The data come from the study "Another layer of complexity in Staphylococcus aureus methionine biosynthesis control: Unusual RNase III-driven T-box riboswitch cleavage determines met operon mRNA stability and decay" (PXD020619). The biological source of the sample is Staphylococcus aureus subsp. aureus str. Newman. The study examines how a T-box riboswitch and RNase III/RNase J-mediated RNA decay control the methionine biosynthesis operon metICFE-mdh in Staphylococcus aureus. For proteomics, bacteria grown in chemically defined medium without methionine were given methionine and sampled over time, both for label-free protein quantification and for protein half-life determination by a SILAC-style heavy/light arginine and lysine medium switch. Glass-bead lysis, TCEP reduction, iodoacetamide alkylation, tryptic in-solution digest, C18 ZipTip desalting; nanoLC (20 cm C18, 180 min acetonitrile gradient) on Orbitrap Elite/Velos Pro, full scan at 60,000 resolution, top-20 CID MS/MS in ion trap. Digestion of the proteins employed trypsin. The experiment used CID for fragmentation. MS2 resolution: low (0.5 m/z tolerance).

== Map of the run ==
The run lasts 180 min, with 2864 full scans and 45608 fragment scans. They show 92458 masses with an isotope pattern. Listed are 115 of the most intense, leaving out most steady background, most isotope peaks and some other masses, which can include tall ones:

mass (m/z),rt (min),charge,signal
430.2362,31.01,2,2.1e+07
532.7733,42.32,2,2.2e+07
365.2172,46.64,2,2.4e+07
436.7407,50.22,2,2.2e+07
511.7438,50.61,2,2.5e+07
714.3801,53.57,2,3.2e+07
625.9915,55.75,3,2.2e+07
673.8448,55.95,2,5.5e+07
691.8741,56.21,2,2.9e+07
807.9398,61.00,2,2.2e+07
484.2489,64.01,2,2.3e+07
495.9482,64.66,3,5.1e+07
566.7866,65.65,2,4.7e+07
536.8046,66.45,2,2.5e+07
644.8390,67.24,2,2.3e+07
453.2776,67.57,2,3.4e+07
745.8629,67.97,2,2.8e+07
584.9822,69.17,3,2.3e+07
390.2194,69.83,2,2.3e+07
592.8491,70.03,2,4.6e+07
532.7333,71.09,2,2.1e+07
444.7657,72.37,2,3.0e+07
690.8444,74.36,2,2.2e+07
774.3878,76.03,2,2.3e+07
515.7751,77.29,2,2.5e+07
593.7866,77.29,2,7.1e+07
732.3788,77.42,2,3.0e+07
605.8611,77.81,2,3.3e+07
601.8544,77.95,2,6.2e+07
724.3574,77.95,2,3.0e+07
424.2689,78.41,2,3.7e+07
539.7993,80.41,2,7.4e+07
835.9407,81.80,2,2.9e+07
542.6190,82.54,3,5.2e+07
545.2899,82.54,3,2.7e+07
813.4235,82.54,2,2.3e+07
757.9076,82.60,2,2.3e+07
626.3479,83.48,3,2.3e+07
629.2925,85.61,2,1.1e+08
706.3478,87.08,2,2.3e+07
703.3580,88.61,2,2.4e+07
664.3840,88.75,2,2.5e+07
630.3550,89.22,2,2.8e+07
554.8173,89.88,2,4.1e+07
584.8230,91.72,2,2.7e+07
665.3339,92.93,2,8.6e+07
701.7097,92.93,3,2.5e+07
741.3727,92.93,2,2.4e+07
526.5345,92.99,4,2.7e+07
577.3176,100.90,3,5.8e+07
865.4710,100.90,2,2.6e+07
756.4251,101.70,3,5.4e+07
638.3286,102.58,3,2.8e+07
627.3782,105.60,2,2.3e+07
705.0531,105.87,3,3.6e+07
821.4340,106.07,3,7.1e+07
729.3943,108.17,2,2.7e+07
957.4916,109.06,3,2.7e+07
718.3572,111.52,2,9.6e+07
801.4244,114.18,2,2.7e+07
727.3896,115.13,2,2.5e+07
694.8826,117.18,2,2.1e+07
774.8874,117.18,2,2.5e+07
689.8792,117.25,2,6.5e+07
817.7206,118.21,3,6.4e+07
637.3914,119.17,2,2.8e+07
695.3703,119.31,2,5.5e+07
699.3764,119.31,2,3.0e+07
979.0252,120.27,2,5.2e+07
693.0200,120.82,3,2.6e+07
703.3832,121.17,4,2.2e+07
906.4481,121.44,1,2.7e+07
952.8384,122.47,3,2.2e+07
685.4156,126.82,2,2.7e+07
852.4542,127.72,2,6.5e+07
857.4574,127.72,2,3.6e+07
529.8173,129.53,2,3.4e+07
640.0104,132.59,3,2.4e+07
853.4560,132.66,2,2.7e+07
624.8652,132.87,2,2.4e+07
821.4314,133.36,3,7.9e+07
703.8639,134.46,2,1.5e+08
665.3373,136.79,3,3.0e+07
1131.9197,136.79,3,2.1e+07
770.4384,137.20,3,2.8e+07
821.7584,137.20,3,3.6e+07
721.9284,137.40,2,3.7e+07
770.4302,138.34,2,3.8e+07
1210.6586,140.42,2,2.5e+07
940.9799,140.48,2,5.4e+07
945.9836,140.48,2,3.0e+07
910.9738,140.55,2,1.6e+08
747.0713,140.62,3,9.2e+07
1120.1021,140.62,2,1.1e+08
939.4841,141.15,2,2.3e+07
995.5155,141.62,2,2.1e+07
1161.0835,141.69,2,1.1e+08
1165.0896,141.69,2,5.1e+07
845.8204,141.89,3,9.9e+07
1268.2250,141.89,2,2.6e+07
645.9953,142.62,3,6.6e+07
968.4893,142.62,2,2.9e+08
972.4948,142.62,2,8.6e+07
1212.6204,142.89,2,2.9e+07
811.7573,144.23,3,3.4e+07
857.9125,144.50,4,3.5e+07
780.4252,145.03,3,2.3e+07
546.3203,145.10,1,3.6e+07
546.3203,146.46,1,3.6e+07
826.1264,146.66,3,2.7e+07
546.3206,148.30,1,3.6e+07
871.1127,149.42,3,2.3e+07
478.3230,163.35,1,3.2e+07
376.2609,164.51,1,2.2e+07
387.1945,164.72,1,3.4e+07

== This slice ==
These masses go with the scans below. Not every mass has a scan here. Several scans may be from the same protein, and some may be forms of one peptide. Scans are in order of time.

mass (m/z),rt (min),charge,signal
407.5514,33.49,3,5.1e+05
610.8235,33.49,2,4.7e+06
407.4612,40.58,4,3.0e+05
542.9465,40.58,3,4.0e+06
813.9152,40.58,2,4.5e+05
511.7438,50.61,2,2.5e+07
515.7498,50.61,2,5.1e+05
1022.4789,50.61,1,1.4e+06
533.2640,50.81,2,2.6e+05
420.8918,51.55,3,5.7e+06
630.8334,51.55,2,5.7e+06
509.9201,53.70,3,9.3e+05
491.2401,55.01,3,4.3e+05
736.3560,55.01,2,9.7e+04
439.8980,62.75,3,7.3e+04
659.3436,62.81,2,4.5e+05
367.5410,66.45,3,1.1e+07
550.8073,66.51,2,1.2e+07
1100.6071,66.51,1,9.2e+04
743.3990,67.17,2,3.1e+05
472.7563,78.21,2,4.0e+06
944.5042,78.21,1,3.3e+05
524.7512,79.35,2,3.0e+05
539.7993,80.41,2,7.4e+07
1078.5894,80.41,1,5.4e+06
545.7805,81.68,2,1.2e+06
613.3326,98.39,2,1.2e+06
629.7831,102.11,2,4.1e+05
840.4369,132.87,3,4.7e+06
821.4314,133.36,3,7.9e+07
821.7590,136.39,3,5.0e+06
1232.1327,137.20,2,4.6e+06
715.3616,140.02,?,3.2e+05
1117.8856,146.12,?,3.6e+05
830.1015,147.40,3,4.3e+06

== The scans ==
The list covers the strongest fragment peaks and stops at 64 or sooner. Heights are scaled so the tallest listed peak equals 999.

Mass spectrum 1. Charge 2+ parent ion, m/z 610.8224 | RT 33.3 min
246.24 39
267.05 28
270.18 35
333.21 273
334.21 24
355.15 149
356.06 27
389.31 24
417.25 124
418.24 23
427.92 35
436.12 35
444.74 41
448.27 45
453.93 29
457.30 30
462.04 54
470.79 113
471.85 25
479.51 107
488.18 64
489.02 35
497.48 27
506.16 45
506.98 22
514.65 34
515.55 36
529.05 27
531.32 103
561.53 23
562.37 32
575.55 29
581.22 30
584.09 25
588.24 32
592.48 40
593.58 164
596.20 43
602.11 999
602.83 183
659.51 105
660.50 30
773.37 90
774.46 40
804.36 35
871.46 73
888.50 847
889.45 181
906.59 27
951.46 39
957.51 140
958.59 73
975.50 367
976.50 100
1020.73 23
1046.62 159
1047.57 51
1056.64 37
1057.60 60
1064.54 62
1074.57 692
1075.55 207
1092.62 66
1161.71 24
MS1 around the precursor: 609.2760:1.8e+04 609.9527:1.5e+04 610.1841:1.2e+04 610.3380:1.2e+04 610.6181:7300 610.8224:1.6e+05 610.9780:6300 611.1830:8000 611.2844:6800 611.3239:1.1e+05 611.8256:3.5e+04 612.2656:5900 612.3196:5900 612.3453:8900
Candidate peptides:
#1 RLFNQNDSVK	99%
What each peak is: 246.24: y2, 270.18: b2, 333.21: y3, 389.31: a3, 417.25: b3, 418.24: b3 iso1, 448.27: y4, 531.32: b4, 562.37: y5, 602.11: parent-H2O^2+, 659.51: b5, 660.50: b5 iso1, 773.37: b6, 774.46: b6 iso1, 804.36: y7, 871.46: b7-NH3, 888.50: b7, 889.45: b7 iso1, 951.46: y8, 957.51: b8-H2O, 975.50: b8, 976.50: b8 iso1, 1046.62: y9-H2O or a9, 1057.60: b9-NH3, 1064.54: y9, 1074.57: b9, 1075.55: b9 iso1

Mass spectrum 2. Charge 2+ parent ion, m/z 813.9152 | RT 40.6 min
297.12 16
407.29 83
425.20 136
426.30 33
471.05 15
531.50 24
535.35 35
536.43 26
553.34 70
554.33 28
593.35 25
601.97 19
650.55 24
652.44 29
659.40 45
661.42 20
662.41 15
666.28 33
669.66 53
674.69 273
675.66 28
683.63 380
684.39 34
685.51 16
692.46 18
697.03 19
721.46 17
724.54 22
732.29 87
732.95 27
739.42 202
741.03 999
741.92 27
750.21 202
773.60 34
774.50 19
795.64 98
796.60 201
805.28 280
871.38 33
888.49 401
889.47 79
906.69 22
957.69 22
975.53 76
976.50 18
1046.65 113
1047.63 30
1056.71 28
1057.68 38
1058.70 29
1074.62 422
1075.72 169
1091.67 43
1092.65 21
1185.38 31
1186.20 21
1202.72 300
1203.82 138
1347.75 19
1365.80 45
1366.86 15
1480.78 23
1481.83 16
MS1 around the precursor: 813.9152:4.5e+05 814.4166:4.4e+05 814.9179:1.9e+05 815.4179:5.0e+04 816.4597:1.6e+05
Against scan 1, the neutral mass is about 406.19 Da heavier. The peaks in common include that scan's b4, b5, b6, b7, b8 and b9. Moved by the same mass: that scan's y2 to 652.44 (y5 here), y3 to 739.42 (y6 here).
Candidate peptides:
#1 RLFNQNDSVKYDK	99%
What each peak is: 407.29: y3-H2O, 425.20: y3, 426.30: y3 iso1, 531.50: b4, 535.35: y4-H2O, 553.34: y4, 554.33: y4 iso1, 652.44: y5, 659.40: b5, 683.63: b11^2+, 721.46: y6-H2O, 739.42: y6, 741.03: b12^2+, 773.60: b6, 774.50: b6 iso1, 805.28: parent-H2O^2+, 871.38: b7-NH3, 888.49: b7, 889.47: b7 iso1, 975.53: b8, 976.50: b8 iso1, 1046.65: a9, 1056.71: b9-H2O, 1057.68: b9-NH3, 1058.70: b9-NH3 iso1, 1074.62: b9, 1075.72: b9 iso1, 1202.72: b10, 1203.82: b10 iso1, 1347.75: b11-H2O, 1365.80: b11, 1366.86: b11 iso1, 1480.78: b12, 1481.83: b12 iso1

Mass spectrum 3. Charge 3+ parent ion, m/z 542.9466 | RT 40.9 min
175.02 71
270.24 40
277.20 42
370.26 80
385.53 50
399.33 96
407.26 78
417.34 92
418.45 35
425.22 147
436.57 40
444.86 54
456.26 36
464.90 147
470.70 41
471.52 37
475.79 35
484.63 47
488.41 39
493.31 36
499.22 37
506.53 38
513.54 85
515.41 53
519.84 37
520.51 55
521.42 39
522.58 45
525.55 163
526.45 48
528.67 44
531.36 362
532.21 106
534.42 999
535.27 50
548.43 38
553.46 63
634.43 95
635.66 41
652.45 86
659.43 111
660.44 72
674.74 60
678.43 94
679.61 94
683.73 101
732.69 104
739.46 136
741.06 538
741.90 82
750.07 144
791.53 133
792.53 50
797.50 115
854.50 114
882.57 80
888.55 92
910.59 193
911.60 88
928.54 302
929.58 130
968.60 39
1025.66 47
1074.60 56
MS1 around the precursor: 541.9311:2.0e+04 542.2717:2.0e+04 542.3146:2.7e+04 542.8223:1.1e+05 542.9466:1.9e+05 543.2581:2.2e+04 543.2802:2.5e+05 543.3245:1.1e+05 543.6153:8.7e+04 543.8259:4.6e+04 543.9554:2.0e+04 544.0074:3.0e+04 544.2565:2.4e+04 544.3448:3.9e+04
The same neutral mass as scan 2, in a different charge state and at about the same time. Recurring here: that scan's b7, b9, b11^2+, b12^2+, y3, y4, y5 and y6.
Candidate peptides:
#1 RLFNQNDSVKYDK	99%
What each peak is: 270.24: b2, 277.20: y4^2+, 370.26: y6^2+, 399.33: b3-H2O, 407.26: y3-H2O, 417.34: b3, 418.45: b3 iso1, 425.22: y3, 444.86: b7^2+, 488.41: b8^2+, 531.36: b4, 532.21: b4 iso1, 553.46: y4, 634.43: y5-H2O, 652.45: y5, 659.43: b5, 683.73: b11^2+, 739.46: y6, 741.06: b12^2+, 854.50: y7, 888.55: b7, 968.60: y8, 1074.60: b9

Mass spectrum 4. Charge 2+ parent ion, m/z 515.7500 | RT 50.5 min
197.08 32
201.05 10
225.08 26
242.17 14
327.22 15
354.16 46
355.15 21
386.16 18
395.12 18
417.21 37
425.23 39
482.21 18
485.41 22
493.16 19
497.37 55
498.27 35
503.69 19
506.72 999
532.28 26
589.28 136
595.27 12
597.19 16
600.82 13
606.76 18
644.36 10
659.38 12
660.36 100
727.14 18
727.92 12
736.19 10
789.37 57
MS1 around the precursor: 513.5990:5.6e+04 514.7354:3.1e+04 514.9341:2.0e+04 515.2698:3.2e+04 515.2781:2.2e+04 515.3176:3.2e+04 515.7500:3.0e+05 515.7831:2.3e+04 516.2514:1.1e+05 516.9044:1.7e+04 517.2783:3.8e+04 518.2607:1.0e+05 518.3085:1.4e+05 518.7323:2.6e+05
Candidate peptides:
#1 QIEAGDFDK(+8)	99%
What each peak is: 225.08: b2-NH3, 354.16: b3-NH3, 417.21: y3, 425.23: b4-NH3, 506.72: parent-H2O^2+, 532.28: y4, 589.28: y5, 660.36: y6, 789.37: y7

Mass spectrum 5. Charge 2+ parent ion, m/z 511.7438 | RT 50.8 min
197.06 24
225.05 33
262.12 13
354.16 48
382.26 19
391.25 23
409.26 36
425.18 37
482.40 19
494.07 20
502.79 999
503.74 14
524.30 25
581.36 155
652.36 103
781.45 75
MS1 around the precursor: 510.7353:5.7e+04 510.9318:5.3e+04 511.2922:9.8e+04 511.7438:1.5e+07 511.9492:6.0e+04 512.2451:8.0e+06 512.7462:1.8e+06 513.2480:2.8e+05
Relative to scan 4, this peptide measures about 8.01 Da lighter. Shifted by that mass: that scan's y3 to 409.26, y4 to 524.30, y5 to 581.36, y6 to 652.36, y7 to 781.45.
Candidate peptides:
#1 QIEAGDFDK	99%
What each peak is: 225.05: b2-NH3, 262.12: y2, 354.16: b3-NH3, 409.26: y3, 425.18: b4-NH3, 502.79: parent-H2O^2+, 524.30: y4, 581.36: y5, 652.36: y6, 781.45: y7

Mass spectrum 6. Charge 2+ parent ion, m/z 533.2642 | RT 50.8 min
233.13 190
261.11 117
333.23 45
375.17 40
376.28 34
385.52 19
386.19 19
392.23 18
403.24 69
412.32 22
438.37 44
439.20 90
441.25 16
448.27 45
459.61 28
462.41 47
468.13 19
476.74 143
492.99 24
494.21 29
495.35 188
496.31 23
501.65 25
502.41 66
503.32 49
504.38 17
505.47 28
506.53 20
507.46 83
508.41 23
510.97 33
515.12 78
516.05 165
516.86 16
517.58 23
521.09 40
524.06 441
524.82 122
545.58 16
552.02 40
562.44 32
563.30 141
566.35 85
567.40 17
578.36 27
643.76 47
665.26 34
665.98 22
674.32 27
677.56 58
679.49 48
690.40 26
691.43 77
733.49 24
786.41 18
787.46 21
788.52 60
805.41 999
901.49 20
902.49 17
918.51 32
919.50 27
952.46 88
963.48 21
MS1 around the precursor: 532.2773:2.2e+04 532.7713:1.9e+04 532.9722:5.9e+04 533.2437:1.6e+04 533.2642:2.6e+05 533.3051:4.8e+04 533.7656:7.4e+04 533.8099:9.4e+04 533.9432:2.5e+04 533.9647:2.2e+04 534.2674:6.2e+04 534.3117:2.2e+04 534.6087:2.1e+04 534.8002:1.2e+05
Candidate peptides:
#1 LFNQN(deam)DSVK	95%
What each peak is: 233.13: a2, 261.11: b2, 333.23: y3, 375.17: b3, 403.24: y7^2+, 448.27: y4, 476.74: y8^2+, 503.32: b4, 504.38: b4 iso1, 524.06: parent-H2O^2+, 563.30: y5, 674.32: y6-NH3, 691.43: y6, 787.46: y7-H2O, 805.41: y7, 901.49: b8-H2O, 952.46: y8

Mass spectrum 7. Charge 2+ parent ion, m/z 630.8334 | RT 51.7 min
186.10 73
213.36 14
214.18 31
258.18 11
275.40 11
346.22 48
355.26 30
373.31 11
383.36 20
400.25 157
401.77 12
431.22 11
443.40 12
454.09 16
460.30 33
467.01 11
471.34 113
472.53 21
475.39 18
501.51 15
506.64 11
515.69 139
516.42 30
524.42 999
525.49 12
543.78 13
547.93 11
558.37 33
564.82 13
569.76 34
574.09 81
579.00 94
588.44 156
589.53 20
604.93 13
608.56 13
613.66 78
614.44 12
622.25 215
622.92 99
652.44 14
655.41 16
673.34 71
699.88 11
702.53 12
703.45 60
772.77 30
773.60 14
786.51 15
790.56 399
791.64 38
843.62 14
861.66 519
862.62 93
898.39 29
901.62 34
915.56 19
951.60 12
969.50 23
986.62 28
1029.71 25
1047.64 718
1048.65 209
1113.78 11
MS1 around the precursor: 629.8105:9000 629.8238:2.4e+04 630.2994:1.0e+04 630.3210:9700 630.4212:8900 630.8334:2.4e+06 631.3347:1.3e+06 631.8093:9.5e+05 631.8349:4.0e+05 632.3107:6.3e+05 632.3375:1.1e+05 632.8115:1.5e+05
Candidate peptides:
#1 NVWASDIEAKK	99%
What each peak is: 186.10: a2, 214.18: b2, 346.22: y3, 400.25: b3, 471.34: b4, 472.53: b4 iso1, 475.39: y4, 524.42: y9^2+, 558.37: b5, 574.09: y10^2+, 588.44: y5, 589.53: y5 iso1, 673.34: b6, 703.45: y6, 790.56: y7, 791.64: y7 iso1, 861.66: y8, 862.62: y8 iso1, 898.39: b8-NH3, 969.50: b9-NH3, 986.62: b9, 1029.71: y9-H2O, 1047.64: y9, 1048.65: y9 iso1

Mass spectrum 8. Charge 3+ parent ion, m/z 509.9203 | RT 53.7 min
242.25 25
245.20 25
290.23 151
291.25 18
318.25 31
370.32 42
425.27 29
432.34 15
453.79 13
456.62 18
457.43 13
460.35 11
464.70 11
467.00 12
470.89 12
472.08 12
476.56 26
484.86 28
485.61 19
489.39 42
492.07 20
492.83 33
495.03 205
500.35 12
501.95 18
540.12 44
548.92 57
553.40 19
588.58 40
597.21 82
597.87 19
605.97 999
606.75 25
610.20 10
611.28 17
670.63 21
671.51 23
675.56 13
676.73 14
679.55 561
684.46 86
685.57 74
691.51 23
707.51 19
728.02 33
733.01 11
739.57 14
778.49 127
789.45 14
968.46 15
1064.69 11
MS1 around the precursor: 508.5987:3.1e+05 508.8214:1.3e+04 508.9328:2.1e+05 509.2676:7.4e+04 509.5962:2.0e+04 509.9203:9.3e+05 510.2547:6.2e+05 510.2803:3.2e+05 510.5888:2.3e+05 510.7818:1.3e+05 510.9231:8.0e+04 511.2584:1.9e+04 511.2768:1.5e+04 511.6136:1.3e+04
Relative to scan 3, this peptide measures about 99.08 Da lighter. Shared peaks include that scan's y3 and y6^2+. Moved by the same mass, divided by the ion's charge: that scan's b3 to 318.25 (b2 here), b12^2+ to 691.51 (b11^2+ here).
Candidate peptides:
#1 (cam)-LFNQNDSVKYDK	70%
#2 anything else	30%
What each peak is: 245.20: y2-NH3, 290.23: a2, 318.25: b2, 370.32: y6^2+, 425.27: y3, 484.86: y8^2+, 548.92: y9^2+, 597.21: y10-H2O^2+ or y10-NH3^2+, 605.97: y10^2+, 679.55: y11^2+, 691.51: b11^2+

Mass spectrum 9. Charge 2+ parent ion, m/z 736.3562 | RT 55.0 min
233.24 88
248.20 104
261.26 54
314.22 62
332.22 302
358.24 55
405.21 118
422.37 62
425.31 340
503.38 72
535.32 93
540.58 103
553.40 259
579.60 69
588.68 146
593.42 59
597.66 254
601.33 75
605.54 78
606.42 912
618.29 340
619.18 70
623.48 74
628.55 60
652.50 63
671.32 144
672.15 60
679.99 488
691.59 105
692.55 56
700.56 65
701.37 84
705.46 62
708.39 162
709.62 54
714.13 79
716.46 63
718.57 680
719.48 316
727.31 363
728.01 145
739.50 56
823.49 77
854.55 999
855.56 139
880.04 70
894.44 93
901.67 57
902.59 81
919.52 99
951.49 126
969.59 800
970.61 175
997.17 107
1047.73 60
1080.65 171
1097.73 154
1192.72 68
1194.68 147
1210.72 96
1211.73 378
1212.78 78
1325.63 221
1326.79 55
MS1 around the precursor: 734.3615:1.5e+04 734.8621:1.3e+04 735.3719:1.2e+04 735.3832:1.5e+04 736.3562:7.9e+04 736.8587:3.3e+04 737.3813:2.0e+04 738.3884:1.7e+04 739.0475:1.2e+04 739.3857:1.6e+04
Against scan 6, this peptide measures about 406.18 Da heavier. The peaks in common include that scan's b2 and b4. Moved by the same mass: that scan's y3 to 739.50 (y6 here), y4 to 854.55 (y7 here), y5 to 969.59 (y8 here), y6 to 1097.73 (y9 here), y7 to 1211.73 (y10 here).
Candidate peptides:
#1 LFNQN(deam)DSVKYDK	99%
What each peak is: 233.24: a2, 261.26: b2, 358.24: b3-NH3, 425.31: y3, 503.38: b4, 535.32: y4-H2O, 540.58: y9-H2O^2+, 553.40: y4, 601.33: b5-NH3, 606.42: y10^2+, 618.29: b5, 619.18: b5 iso1, 652.50: y5, 679.99: y11^2+, 705.46: a6, 716.46: b6-NH3, 727.31: parent-H2O^2+, 739.50: y6, 854.55: y7, 855.56: y7 iso1, 901.67: b8-H2O, 902.59: b8-NH3, 919.52: b8, 951.49: y8-H2O, 969.59: y8, 970.61: y8 iso1, 1047.73: b9, 1080.65: y9-NH3, 1097.73: y9, 1192.72: b10-H2O, 1194.68: y10-NH3, 1210.72: b10, 1211.73: y10, 1212.78: y10 iso1, 1325.63: b11, 1326.79: b11 iso1

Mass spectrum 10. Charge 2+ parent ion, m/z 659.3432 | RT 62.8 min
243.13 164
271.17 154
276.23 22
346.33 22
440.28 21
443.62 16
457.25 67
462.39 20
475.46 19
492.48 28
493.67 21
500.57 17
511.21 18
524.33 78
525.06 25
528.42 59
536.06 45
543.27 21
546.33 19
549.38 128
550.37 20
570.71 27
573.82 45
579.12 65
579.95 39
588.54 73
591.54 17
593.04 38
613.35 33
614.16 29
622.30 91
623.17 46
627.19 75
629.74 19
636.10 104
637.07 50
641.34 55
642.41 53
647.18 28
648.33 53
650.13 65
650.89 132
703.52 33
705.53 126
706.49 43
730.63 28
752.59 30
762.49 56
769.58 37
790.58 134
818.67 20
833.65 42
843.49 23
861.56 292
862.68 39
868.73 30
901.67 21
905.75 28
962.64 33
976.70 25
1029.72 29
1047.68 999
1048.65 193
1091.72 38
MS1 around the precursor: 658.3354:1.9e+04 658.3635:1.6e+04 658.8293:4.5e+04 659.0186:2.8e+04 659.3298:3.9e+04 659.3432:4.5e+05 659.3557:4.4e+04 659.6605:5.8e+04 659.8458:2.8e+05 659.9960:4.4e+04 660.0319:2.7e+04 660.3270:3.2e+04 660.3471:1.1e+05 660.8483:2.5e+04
Compared with scan 7, this peptide measures about 57.02 Da heavier. Recurring here: that scan's y3, y4, y5, y6, y7, y8 and y9. Moved by the same mass: that scan's b2 to 271.17, b3 to 457.25, b4 to 528.42.
Candidate peptides:
#1 (cam)-NVWASDIEAKK	85%
#2 anything else	15%
What each peak is: 243.13: a2, 271.17: b2, 346.33: y3, 440.28: b3-NH3, 457.25: b3, 475.46: y4, 528.42: b4, 588.54: y5, 703.52: y6, 790.58: y7, 843.49: b7, 861.56: y8, 862.68: y8 iso1, 1029.72: y9-H2O, 1047.68: y9, 1048.65: y9 iso1

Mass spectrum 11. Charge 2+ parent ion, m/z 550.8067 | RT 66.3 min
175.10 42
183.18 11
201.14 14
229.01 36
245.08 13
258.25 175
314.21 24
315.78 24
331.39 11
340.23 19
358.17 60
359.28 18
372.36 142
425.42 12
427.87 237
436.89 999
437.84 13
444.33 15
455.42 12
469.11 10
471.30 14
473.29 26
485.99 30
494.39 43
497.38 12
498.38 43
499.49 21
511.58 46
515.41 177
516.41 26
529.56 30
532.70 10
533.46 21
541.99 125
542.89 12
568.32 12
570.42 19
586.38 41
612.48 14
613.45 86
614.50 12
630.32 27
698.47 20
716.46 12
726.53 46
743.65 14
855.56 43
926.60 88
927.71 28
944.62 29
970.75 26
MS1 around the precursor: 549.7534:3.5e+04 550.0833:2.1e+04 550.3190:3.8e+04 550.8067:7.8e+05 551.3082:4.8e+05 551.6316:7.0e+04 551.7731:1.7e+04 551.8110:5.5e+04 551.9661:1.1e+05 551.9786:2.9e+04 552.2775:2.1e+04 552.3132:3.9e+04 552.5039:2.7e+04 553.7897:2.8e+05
Candidate peptides:
#1 LDELDALRR	99%
What each peak is: 175.10: y1, 229.01: b2, 258.25: y4^2+, 314.21: y2-NH3, 315.78: y5^2+, 358.17: b3, 359.28: b3 iso1, 372.36: y6^2+, 427.87: y7-H2O^2+, 436.89: y7^2+, 494.39: y8^2+, 498.38: y4-NH3, 515.41: y4, 516.41: y4 iso1, 541.99: parent-H2O^2+, 586.38: b5, 613.45: y5-NH3, 614.50: y5-NH3 iso1, 630.32: y5, 726.53: y6-NH3, 855.56: y7-NH3, 926.60: b8, 927.71: b8 iso1

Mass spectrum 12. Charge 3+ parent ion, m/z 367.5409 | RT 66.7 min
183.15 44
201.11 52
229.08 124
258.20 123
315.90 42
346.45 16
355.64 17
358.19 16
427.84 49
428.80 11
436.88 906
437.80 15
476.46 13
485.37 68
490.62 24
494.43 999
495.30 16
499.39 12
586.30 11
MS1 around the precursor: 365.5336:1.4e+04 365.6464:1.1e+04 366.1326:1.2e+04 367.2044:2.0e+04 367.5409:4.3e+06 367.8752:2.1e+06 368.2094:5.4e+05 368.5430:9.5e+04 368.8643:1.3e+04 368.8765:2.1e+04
The same neutral mass as scan 11, at another charge and at about the same time. Recurring here: scan 11's b2, b5, y4^2+, y5^2+, y7^2+ and y8^2+.
Candidate peptides:
#1 LDELDALRR	99%
What each peak is: 201.11: a2, 229.08: b2, 258.20: y4^2+, 315.90: y5^2+, 427.84: y7-H2O^2+, 436.88: y7^2+, 485.37: y8-H2O^2+, 494.43: y8^2+, 586.30: b5

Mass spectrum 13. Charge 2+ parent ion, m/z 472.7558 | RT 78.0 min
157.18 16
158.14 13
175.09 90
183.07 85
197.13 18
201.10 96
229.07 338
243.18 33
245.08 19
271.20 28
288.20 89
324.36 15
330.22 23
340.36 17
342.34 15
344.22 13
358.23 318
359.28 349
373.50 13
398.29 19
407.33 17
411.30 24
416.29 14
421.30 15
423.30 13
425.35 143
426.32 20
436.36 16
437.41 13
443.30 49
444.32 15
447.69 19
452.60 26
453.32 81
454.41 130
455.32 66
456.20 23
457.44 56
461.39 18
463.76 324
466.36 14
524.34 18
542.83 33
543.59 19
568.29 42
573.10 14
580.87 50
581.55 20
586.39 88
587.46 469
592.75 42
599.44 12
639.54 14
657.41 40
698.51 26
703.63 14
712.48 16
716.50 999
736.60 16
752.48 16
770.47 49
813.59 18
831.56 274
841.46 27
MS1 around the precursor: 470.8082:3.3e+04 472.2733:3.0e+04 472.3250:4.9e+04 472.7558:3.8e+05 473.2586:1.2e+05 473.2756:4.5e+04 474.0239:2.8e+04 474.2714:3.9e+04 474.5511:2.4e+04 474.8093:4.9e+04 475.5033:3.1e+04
Compared with scan 11, this peptide measures about 156.10 Da lighter. The peaks in common include scan 11's b2, b3, b5 and y1. Shifted by that mass: that scan's b8 to 770.47 (b7 here), y4 to 359.28 (y3 here).
Candidate peptides:
#1 LDELDALR	99%
What each peak is: 175.09: y1, 201.10: a2, 229.07: b2, 271.20: y2-NH3, 288.20: y2, 330.22: a3, 358.23: b3, 359.28: y3, 443.30: a4, 453.32: b4-H2O, 457.44: y4-NH3, 463.76: parent-H2O^2+, 568.29: b5-H2O, 586.39: b5, 587.46: y5, 657.41: b6, 698.51: y6-H2O, 716.50: y6, 770.47: b7, 831.56: y7

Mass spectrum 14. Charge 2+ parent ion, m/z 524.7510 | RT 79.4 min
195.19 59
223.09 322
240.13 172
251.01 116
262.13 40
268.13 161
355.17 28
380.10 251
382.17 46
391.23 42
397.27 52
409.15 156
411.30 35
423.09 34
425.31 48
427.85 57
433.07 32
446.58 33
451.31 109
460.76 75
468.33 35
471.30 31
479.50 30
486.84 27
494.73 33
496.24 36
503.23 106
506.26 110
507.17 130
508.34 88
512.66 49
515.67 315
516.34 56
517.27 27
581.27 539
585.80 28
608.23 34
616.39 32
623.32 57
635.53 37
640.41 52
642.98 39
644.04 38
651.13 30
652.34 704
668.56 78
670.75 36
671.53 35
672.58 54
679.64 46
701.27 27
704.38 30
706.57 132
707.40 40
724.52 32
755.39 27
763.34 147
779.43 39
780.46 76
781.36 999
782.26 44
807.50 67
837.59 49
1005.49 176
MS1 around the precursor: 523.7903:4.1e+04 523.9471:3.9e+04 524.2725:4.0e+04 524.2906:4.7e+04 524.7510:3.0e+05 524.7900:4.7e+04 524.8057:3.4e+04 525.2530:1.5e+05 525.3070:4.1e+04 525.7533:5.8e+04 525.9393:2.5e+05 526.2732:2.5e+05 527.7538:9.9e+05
Compared with scan 5, this peptide measures about 26.01 Da heavier. Shared peaks include that scan's y2, y3, y5, y6 and y7.
Candidate peptides:
#1 (+26)-QIEAGDFDK	75%
#2 anything else	25%
What each peak is: 240.13: a2, 251.01: b2-NH3, 262.13: y2, 268.13: b2, 380.10: b3-NH3, 397.27: b3, 409.15: y3, 451.31: b4-NH3, 468.33: b4, 506.26: y4-H2O, 507.17: y4-NH3 or b5-H2O, 515.67: parent-H2O^2+, 581.27: y5, 623.32: b6-NH3, 640.41: b6, 652.34: y6, 763.34: y7-H2O, 781.36: y7, 782.26: y7 iso1

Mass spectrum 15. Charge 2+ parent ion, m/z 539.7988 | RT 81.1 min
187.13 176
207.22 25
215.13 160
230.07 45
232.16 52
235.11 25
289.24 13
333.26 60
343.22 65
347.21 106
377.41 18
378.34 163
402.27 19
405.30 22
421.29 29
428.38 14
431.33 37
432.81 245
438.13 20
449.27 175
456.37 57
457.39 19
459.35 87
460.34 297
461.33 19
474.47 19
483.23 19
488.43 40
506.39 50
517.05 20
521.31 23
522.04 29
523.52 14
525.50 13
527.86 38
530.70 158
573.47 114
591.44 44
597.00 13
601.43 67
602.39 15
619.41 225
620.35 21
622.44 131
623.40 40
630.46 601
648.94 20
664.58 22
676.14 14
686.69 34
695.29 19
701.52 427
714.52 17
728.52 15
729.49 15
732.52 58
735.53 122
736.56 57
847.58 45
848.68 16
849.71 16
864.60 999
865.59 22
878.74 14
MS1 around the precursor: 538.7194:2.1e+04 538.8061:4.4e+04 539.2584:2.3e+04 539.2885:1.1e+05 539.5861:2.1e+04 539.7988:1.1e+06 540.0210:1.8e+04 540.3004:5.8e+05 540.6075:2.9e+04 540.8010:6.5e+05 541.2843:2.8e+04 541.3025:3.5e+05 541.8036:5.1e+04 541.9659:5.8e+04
Candidate peptides:
#1 TLYAGIIDGR	99%
What each peak is: 187.13: a2, 215.13: b2 or y2-NH3, 232.16: y2, 347.21: y3, 378.34: b3, 421.29: a4, 431.33: b4-H2O, 432.81: y8^2+, 449.27: b4, 460.34: y4, 461.33: y4 iso1, 488.43: b5-H2O, 506.39: b5, 530.70: parent-H2O^2+, 573.47: y5, 591.44: a6, 601.43: b6-H2O, 602.39: b6-H2O iso1, 619.41: b6, 620.35: b6 iso1, 630.46: y6, 701.52: y7, 732.52: b7, 847.58: b8, 848.68: b8 iso1, 864.60: y8, 865.59: y8 iso1

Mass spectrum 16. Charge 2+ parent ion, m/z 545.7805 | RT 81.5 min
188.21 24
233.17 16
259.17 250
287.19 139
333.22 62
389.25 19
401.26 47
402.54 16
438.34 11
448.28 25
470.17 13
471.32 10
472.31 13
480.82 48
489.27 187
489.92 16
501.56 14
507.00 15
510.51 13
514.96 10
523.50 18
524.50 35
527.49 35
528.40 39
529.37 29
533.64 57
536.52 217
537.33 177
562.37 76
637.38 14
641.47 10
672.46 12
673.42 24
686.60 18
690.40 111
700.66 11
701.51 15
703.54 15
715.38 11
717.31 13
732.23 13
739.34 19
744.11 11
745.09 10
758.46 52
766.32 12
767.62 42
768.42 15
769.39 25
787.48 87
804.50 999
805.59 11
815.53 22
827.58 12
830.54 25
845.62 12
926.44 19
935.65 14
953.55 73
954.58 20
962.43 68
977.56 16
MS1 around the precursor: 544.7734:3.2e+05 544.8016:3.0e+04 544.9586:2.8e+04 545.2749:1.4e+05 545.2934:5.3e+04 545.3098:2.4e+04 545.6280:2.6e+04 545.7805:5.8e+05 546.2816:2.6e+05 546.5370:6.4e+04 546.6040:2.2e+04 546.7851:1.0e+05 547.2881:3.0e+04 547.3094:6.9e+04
Candidate peptides: none found

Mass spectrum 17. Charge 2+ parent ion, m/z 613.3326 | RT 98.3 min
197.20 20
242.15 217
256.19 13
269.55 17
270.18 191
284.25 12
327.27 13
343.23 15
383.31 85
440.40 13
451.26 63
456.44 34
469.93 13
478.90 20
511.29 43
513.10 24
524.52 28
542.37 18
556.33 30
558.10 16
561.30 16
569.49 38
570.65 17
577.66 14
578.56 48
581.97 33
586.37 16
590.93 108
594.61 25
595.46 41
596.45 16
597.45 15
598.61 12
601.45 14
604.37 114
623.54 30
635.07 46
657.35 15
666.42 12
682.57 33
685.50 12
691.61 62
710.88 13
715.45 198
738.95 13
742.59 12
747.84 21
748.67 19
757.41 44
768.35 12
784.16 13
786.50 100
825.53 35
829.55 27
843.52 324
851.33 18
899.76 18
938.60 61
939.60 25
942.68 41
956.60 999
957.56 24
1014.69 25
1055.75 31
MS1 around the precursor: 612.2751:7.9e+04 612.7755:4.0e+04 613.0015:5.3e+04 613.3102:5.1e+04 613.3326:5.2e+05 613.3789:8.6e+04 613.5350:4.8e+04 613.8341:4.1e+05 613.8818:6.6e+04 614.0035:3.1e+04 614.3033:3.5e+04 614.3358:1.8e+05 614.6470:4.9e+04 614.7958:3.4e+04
Candidate peptides:
#1 (cam)-LVIQTYFER	65%
#2 anything else	35%
What each peak is: 242.15: a2, 270.18: b2, 383.31: b3, 451.26: y3, 511.29: b4, 594.61: b5-H2O, 595.46: b5-NH3, 604.37: parent-H2O^2+, 715.45: y5, 757.41: b6-H2O, 825.53: y6-H2O, 843.52: y6, 938.60: y7-H2O, 956.60: y7, 957.56: y7 iso1, 1055.75: y8

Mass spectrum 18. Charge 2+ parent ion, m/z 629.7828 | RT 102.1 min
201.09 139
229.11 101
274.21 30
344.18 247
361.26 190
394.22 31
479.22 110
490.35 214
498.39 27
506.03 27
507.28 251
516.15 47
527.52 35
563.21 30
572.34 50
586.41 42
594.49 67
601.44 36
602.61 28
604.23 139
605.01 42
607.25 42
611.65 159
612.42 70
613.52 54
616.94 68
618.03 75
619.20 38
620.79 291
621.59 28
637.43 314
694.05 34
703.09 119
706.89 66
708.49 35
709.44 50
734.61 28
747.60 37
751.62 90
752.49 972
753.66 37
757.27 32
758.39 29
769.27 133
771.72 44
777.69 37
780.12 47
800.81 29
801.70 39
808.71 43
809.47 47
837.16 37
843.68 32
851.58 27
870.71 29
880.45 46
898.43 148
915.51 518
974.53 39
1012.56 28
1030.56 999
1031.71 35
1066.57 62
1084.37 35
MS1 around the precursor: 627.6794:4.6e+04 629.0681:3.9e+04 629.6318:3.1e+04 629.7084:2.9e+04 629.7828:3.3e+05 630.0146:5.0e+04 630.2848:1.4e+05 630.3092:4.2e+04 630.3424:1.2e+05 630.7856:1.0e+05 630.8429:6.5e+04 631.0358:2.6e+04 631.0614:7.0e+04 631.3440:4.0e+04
Candidate peptides:
#1 N(deam)LDYDFESVR	99%
What each peak is: 201.09: a2, 229.11: b2, 274.21: y2, 344.18: b3, 361.26: y3, 479.22: a4, 490.35: y4, 507.28: b4, 572.34: y9^2+, 604.23: b5-H2O, 620.79: parent-H2O^2+, 637.43: y5, 752.49: y6, 753.66: y6 iso1, 769.27: b6, 880.45: b7-H2O, 898.43: b7, 915.51: y7, 1012.56: y8-H2O, 1030.56: y8, 1031.71: y8 iso1, 1066.57: b9-H2O

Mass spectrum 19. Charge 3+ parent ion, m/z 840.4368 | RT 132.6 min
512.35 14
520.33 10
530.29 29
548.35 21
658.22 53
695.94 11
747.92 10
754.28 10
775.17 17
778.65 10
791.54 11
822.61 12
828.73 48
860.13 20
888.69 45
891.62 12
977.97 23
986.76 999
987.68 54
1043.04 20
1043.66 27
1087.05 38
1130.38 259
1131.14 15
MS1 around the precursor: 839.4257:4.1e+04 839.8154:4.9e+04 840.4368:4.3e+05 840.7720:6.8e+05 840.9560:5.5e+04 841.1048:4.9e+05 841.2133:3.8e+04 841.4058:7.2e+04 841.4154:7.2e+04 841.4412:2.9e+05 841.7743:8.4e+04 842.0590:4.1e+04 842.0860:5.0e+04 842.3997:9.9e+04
Candidate peptides:
#1 FLSSLPVGGIGLDFVH(cam)DNGYNLK	30%
#2 anything else	70%
What each peak is: 530.29: b5-H2O, 548.35: b5, 658.22: y18^3+, 888.69: y16^2+, 986.76: y18^2+, 1043.04: y19^2+, 1087.05: y20^2+, 1130.38: y21^2+ or b21^2+

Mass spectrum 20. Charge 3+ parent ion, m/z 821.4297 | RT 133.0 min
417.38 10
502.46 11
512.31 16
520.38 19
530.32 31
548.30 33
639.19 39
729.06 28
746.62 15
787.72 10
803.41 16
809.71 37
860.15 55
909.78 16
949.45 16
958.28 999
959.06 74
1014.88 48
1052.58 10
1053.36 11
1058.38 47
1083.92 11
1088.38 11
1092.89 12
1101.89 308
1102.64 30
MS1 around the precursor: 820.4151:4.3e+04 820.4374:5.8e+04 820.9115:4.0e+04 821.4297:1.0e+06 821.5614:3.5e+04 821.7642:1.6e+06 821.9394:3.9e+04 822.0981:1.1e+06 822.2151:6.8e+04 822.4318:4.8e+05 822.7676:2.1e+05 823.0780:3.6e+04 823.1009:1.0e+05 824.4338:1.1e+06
Candidate peptides:
#1 FLSSLPVGGIGLDFVHDNGYNLK	45%
#2 FLSSLPVGGLGLDFVHDNGYNLK	45%
Mass alone cannot separate the I and L versions.
What each peak is, taking the likeliest candidate: 548.30: b5, 639.19: y18^3+, 860.15: y16^2+, 958.28: y18^2+, 1014.88: y19^2+, 1058.38: y20^2+, 1101.89: y21^2+ or b21^2+

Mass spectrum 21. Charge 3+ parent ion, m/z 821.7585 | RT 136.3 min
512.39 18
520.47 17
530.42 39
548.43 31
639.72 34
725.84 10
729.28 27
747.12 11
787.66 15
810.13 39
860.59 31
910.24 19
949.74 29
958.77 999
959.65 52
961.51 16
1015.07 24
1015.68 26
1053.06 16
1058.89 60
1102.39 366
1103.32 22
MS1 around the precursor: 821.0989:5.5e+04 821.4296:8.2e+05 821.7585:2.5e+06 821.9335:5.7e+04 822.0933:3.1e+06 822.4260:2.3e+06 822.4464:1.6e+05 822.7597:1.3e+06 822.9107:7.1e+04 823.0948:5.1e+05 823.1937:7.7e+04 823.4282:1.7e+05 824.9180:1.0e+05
Candidate peptides:
#1 FLSSLPVGGIGLDFVHDN(deam)GYNLK	40%
#2 FLSSLPVGGLGLDFVHDN(deam)GYNLK	40%
#3 FLSSLPVGGIGLDFVHDNGYN(deam)LK	5%
#4 anything else	15%
What each peak is, taking the likeliest candidate: 548.43: b5, 860.59: y16^2+, 958.77: y18^2+, 1015.07: y19^2+, 1058.89: y20^2+, 1102.39: y21^2+ or b21^2+

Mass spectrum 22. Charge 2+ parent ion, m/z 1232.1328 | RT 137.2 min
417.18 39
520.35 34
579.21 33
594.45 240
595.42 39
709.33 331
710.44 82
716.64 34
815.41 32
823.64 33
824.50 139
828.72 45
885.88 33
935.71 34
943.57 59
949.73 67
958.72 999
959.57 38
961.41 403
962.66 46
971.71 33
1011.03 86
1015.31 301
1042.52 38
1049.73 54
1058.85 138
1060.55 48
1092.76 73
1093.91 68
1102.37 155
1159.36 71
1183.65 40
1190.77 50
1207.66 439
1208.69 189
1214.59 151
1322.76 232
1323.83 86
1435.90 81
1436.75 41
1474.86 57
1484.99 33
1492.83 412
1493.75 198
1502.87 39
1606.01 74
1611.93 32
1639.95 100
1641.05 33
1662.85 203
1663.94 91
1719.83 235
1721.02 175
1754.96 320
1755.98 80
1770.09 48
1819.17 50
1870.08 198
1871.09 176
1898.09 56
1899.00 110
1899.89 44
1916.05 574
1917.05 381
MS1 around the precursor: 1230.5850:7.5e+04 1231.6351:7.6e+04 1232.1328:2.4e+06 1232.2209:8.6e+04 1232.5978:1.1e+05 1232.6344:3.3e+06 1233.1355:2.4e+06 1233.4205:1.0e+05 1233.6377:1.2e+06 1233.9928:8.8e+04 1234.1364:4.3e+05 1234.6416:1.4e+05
Candidate peptides:
#1 FLSSLPVGGIGLDFVHDN(deam)GYNLK	50%
#2 FLSSLPVGGLGLDFVHDN(deam)GYNLK	50%
Mass alone cannot separate the I and L versions.
What each peak is, taking the likeliest candidate: 417.18: b4-H2O, 594.45: y5, 595.42: y5 iso1, 709.33: y6, 710.44: y6 iso1, 716.64: a7, 824.50: y7, 935.71: b18^2+, 949.73: y18-H2O^2+, 958.72: y18^2+, 961.41: y8, 971.71: b10, 1015.31: y19^2+, 1042.52: y9-H2O, 1049.73: y20-H2O^2+, 1058.85: y20^2+, 1060.55: y9, 1102.37: y21^2+, 1190.77: y10-NH3, 1207.66: y10, 1208.69: y10 iso1, 1322.76: y11, 1323.83: y11 iso1, 1435.90: y12, 1436.75: y12 iso1, 1484.99: b15-H2O, 1492.83: y13, 1493.75: y13 iso1, 1502.87: b15, 1606.01: y14, 1611.93: a16, 1639.95: b16, 1641.05: b16 iso1, 1662.85: y15, 1663.94: y15 iso1, 1719.83: y16, 1721.02: y16 iso1, 1754.96: b17, 1755.98: b17 iso1, 1870.08: b18, 1871.09: b18 iso1, 1898.09: y18-H2O, 1899.00: y18-NH3 or a19, 1916.05: y18, 1917.05: y18 iso1

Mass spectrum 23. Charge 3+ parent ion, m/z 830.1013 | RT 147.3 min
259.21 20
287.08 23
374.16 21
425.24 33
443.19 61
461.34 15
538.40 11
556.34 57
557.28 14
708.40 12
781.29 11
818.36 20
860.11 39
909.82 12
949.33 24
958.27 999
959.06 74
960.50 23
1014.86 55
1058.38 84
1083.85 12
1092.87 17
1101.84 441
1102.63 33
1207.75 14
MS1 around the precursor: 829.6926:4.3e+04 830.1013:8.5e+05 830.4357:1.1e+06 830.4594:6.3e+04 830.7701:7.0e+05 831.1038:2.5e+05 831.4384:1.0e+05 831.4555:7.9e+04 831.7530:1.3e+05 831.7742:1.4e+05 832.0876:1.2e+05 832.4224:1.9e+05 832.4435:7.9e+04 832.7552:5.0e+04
Candidate peptides:
#1 (+26)-FLSSLPVGGIGLDFVHDNGYNLK	20%
#2 (+26)-FLSSLPVGGLGLDFVHDNGYNLK	20%
#3 anything else	60%
Mass alone cannot separate the I and L versions.
What each peak is, taking the likeliest candidate: 259.21: a2, 287.08: b2, 443.19: b4-H2O, 556.34: b5-H2O, 557.28: b5-H2O iso1, 708.40: y6, 860.11: y16^2+, 958.27: y18^2+, 960.50: y8, 1014.86: y19^2+, 1058.38: y20^2+ or b20^2+, 1101.84: y21^2+

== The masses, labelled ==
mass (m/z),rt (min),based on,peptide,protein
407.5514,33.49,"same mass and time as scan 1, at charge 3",RLFNQNDSVK,metE
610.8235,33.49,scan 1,RLFNQNDSVK,metE
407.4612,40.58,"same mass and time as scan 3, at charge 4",RLFNQNDSVKYDK,metE
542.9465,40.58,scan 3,RLFNQNDSVKYDK,metE
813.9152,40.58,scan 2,RLFNQNDSVKYDK,metE
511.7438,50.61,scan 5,QIEAGDFDK,metE
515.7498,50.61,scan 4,QIEAGDFDK(+8),metE
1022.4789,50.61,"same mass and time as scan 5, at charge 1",QIEAGDFDK,metE
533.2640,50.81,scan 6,LFNQN(deam)DSVK,metE
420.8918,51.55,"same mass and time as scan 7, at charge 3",NVWASDIEAKK,metE
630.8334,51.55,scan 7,NVWASDIEAKK,metE
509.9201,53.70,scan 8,(cam)-LFNQNDSVKYDK (uncertain),"metE, if the peptide is right"
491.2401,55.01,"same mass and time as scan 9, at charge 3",LFNQN(deam)DSVKYDK,metE
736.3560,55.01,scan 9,LFNQN(deam)DSVKYDK,metE
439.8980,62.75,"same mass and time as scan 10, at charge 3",(cam)-NVWASDIEAKK,metE
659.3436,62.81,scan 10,(cam)-NVWASDIEAKK,metE
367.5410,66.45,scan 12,LDELDALRR,metE
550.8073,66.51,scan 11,LDELDALRR,metE
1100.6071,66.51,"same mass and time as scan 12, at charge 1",LDELDALRR,metE
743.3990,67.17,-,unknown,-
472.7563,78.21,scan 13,LDELDALR,metE
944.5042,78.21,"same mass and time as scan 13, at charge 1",LDELDALR,metE
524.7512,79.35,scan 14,(+26)-QIEAGDFDK (uncertain),"metE, if the peptide is right"
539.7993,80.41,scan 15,TLYAGIIDGR,metE
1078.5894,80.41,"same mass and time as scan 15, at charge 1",TLYAGIIDGR,metE
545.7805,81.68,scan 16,unknown,-
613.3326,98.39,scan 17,(cam)-LVIQTYFER (uncertain),"metE, if the peptide is right"
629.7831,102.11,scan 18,N(deam)LDYDFESVR,metE
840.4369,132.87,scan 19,FLSSLPVGGIGLDFVH(cam)DNGYNLK (only a guess),"metE, if the peptide is right"
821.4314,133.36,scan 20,FLSSLPVGGIGLDFVHDNGYNLK (I or L uncertain),metE
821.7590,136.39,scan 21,FLSSLPVGGIGLDFVHDN(deam)GYNLK (site uncertain),metE
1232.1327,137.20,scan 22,FLSSLPVGGIGLDFVHDN(deam)GYNLK (I or L uncertain),metE
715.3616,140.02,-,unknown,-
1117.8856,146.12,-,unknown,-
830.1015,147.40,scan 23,(+26)-FLSSLPVGGIGLDFVHDNGYNLK (only a guess),"metE, if the peptide is right"

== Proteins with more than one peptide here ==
- Scans 1, 2, 3, 4, 5, 6, 7, 9, 10, 11, 12, 13, 15, 18, 20, 21 and 22: 11 peptides of 5-methyltetrahydropteroyltriglutamate--homocysteine methyltransferase (metE, A6QE38). These scans cover residues 246-277, 280-300, 348-368 and 383-392 of its 742 residues. Scans 8, 14, 17, 19 and 23 may belong here too.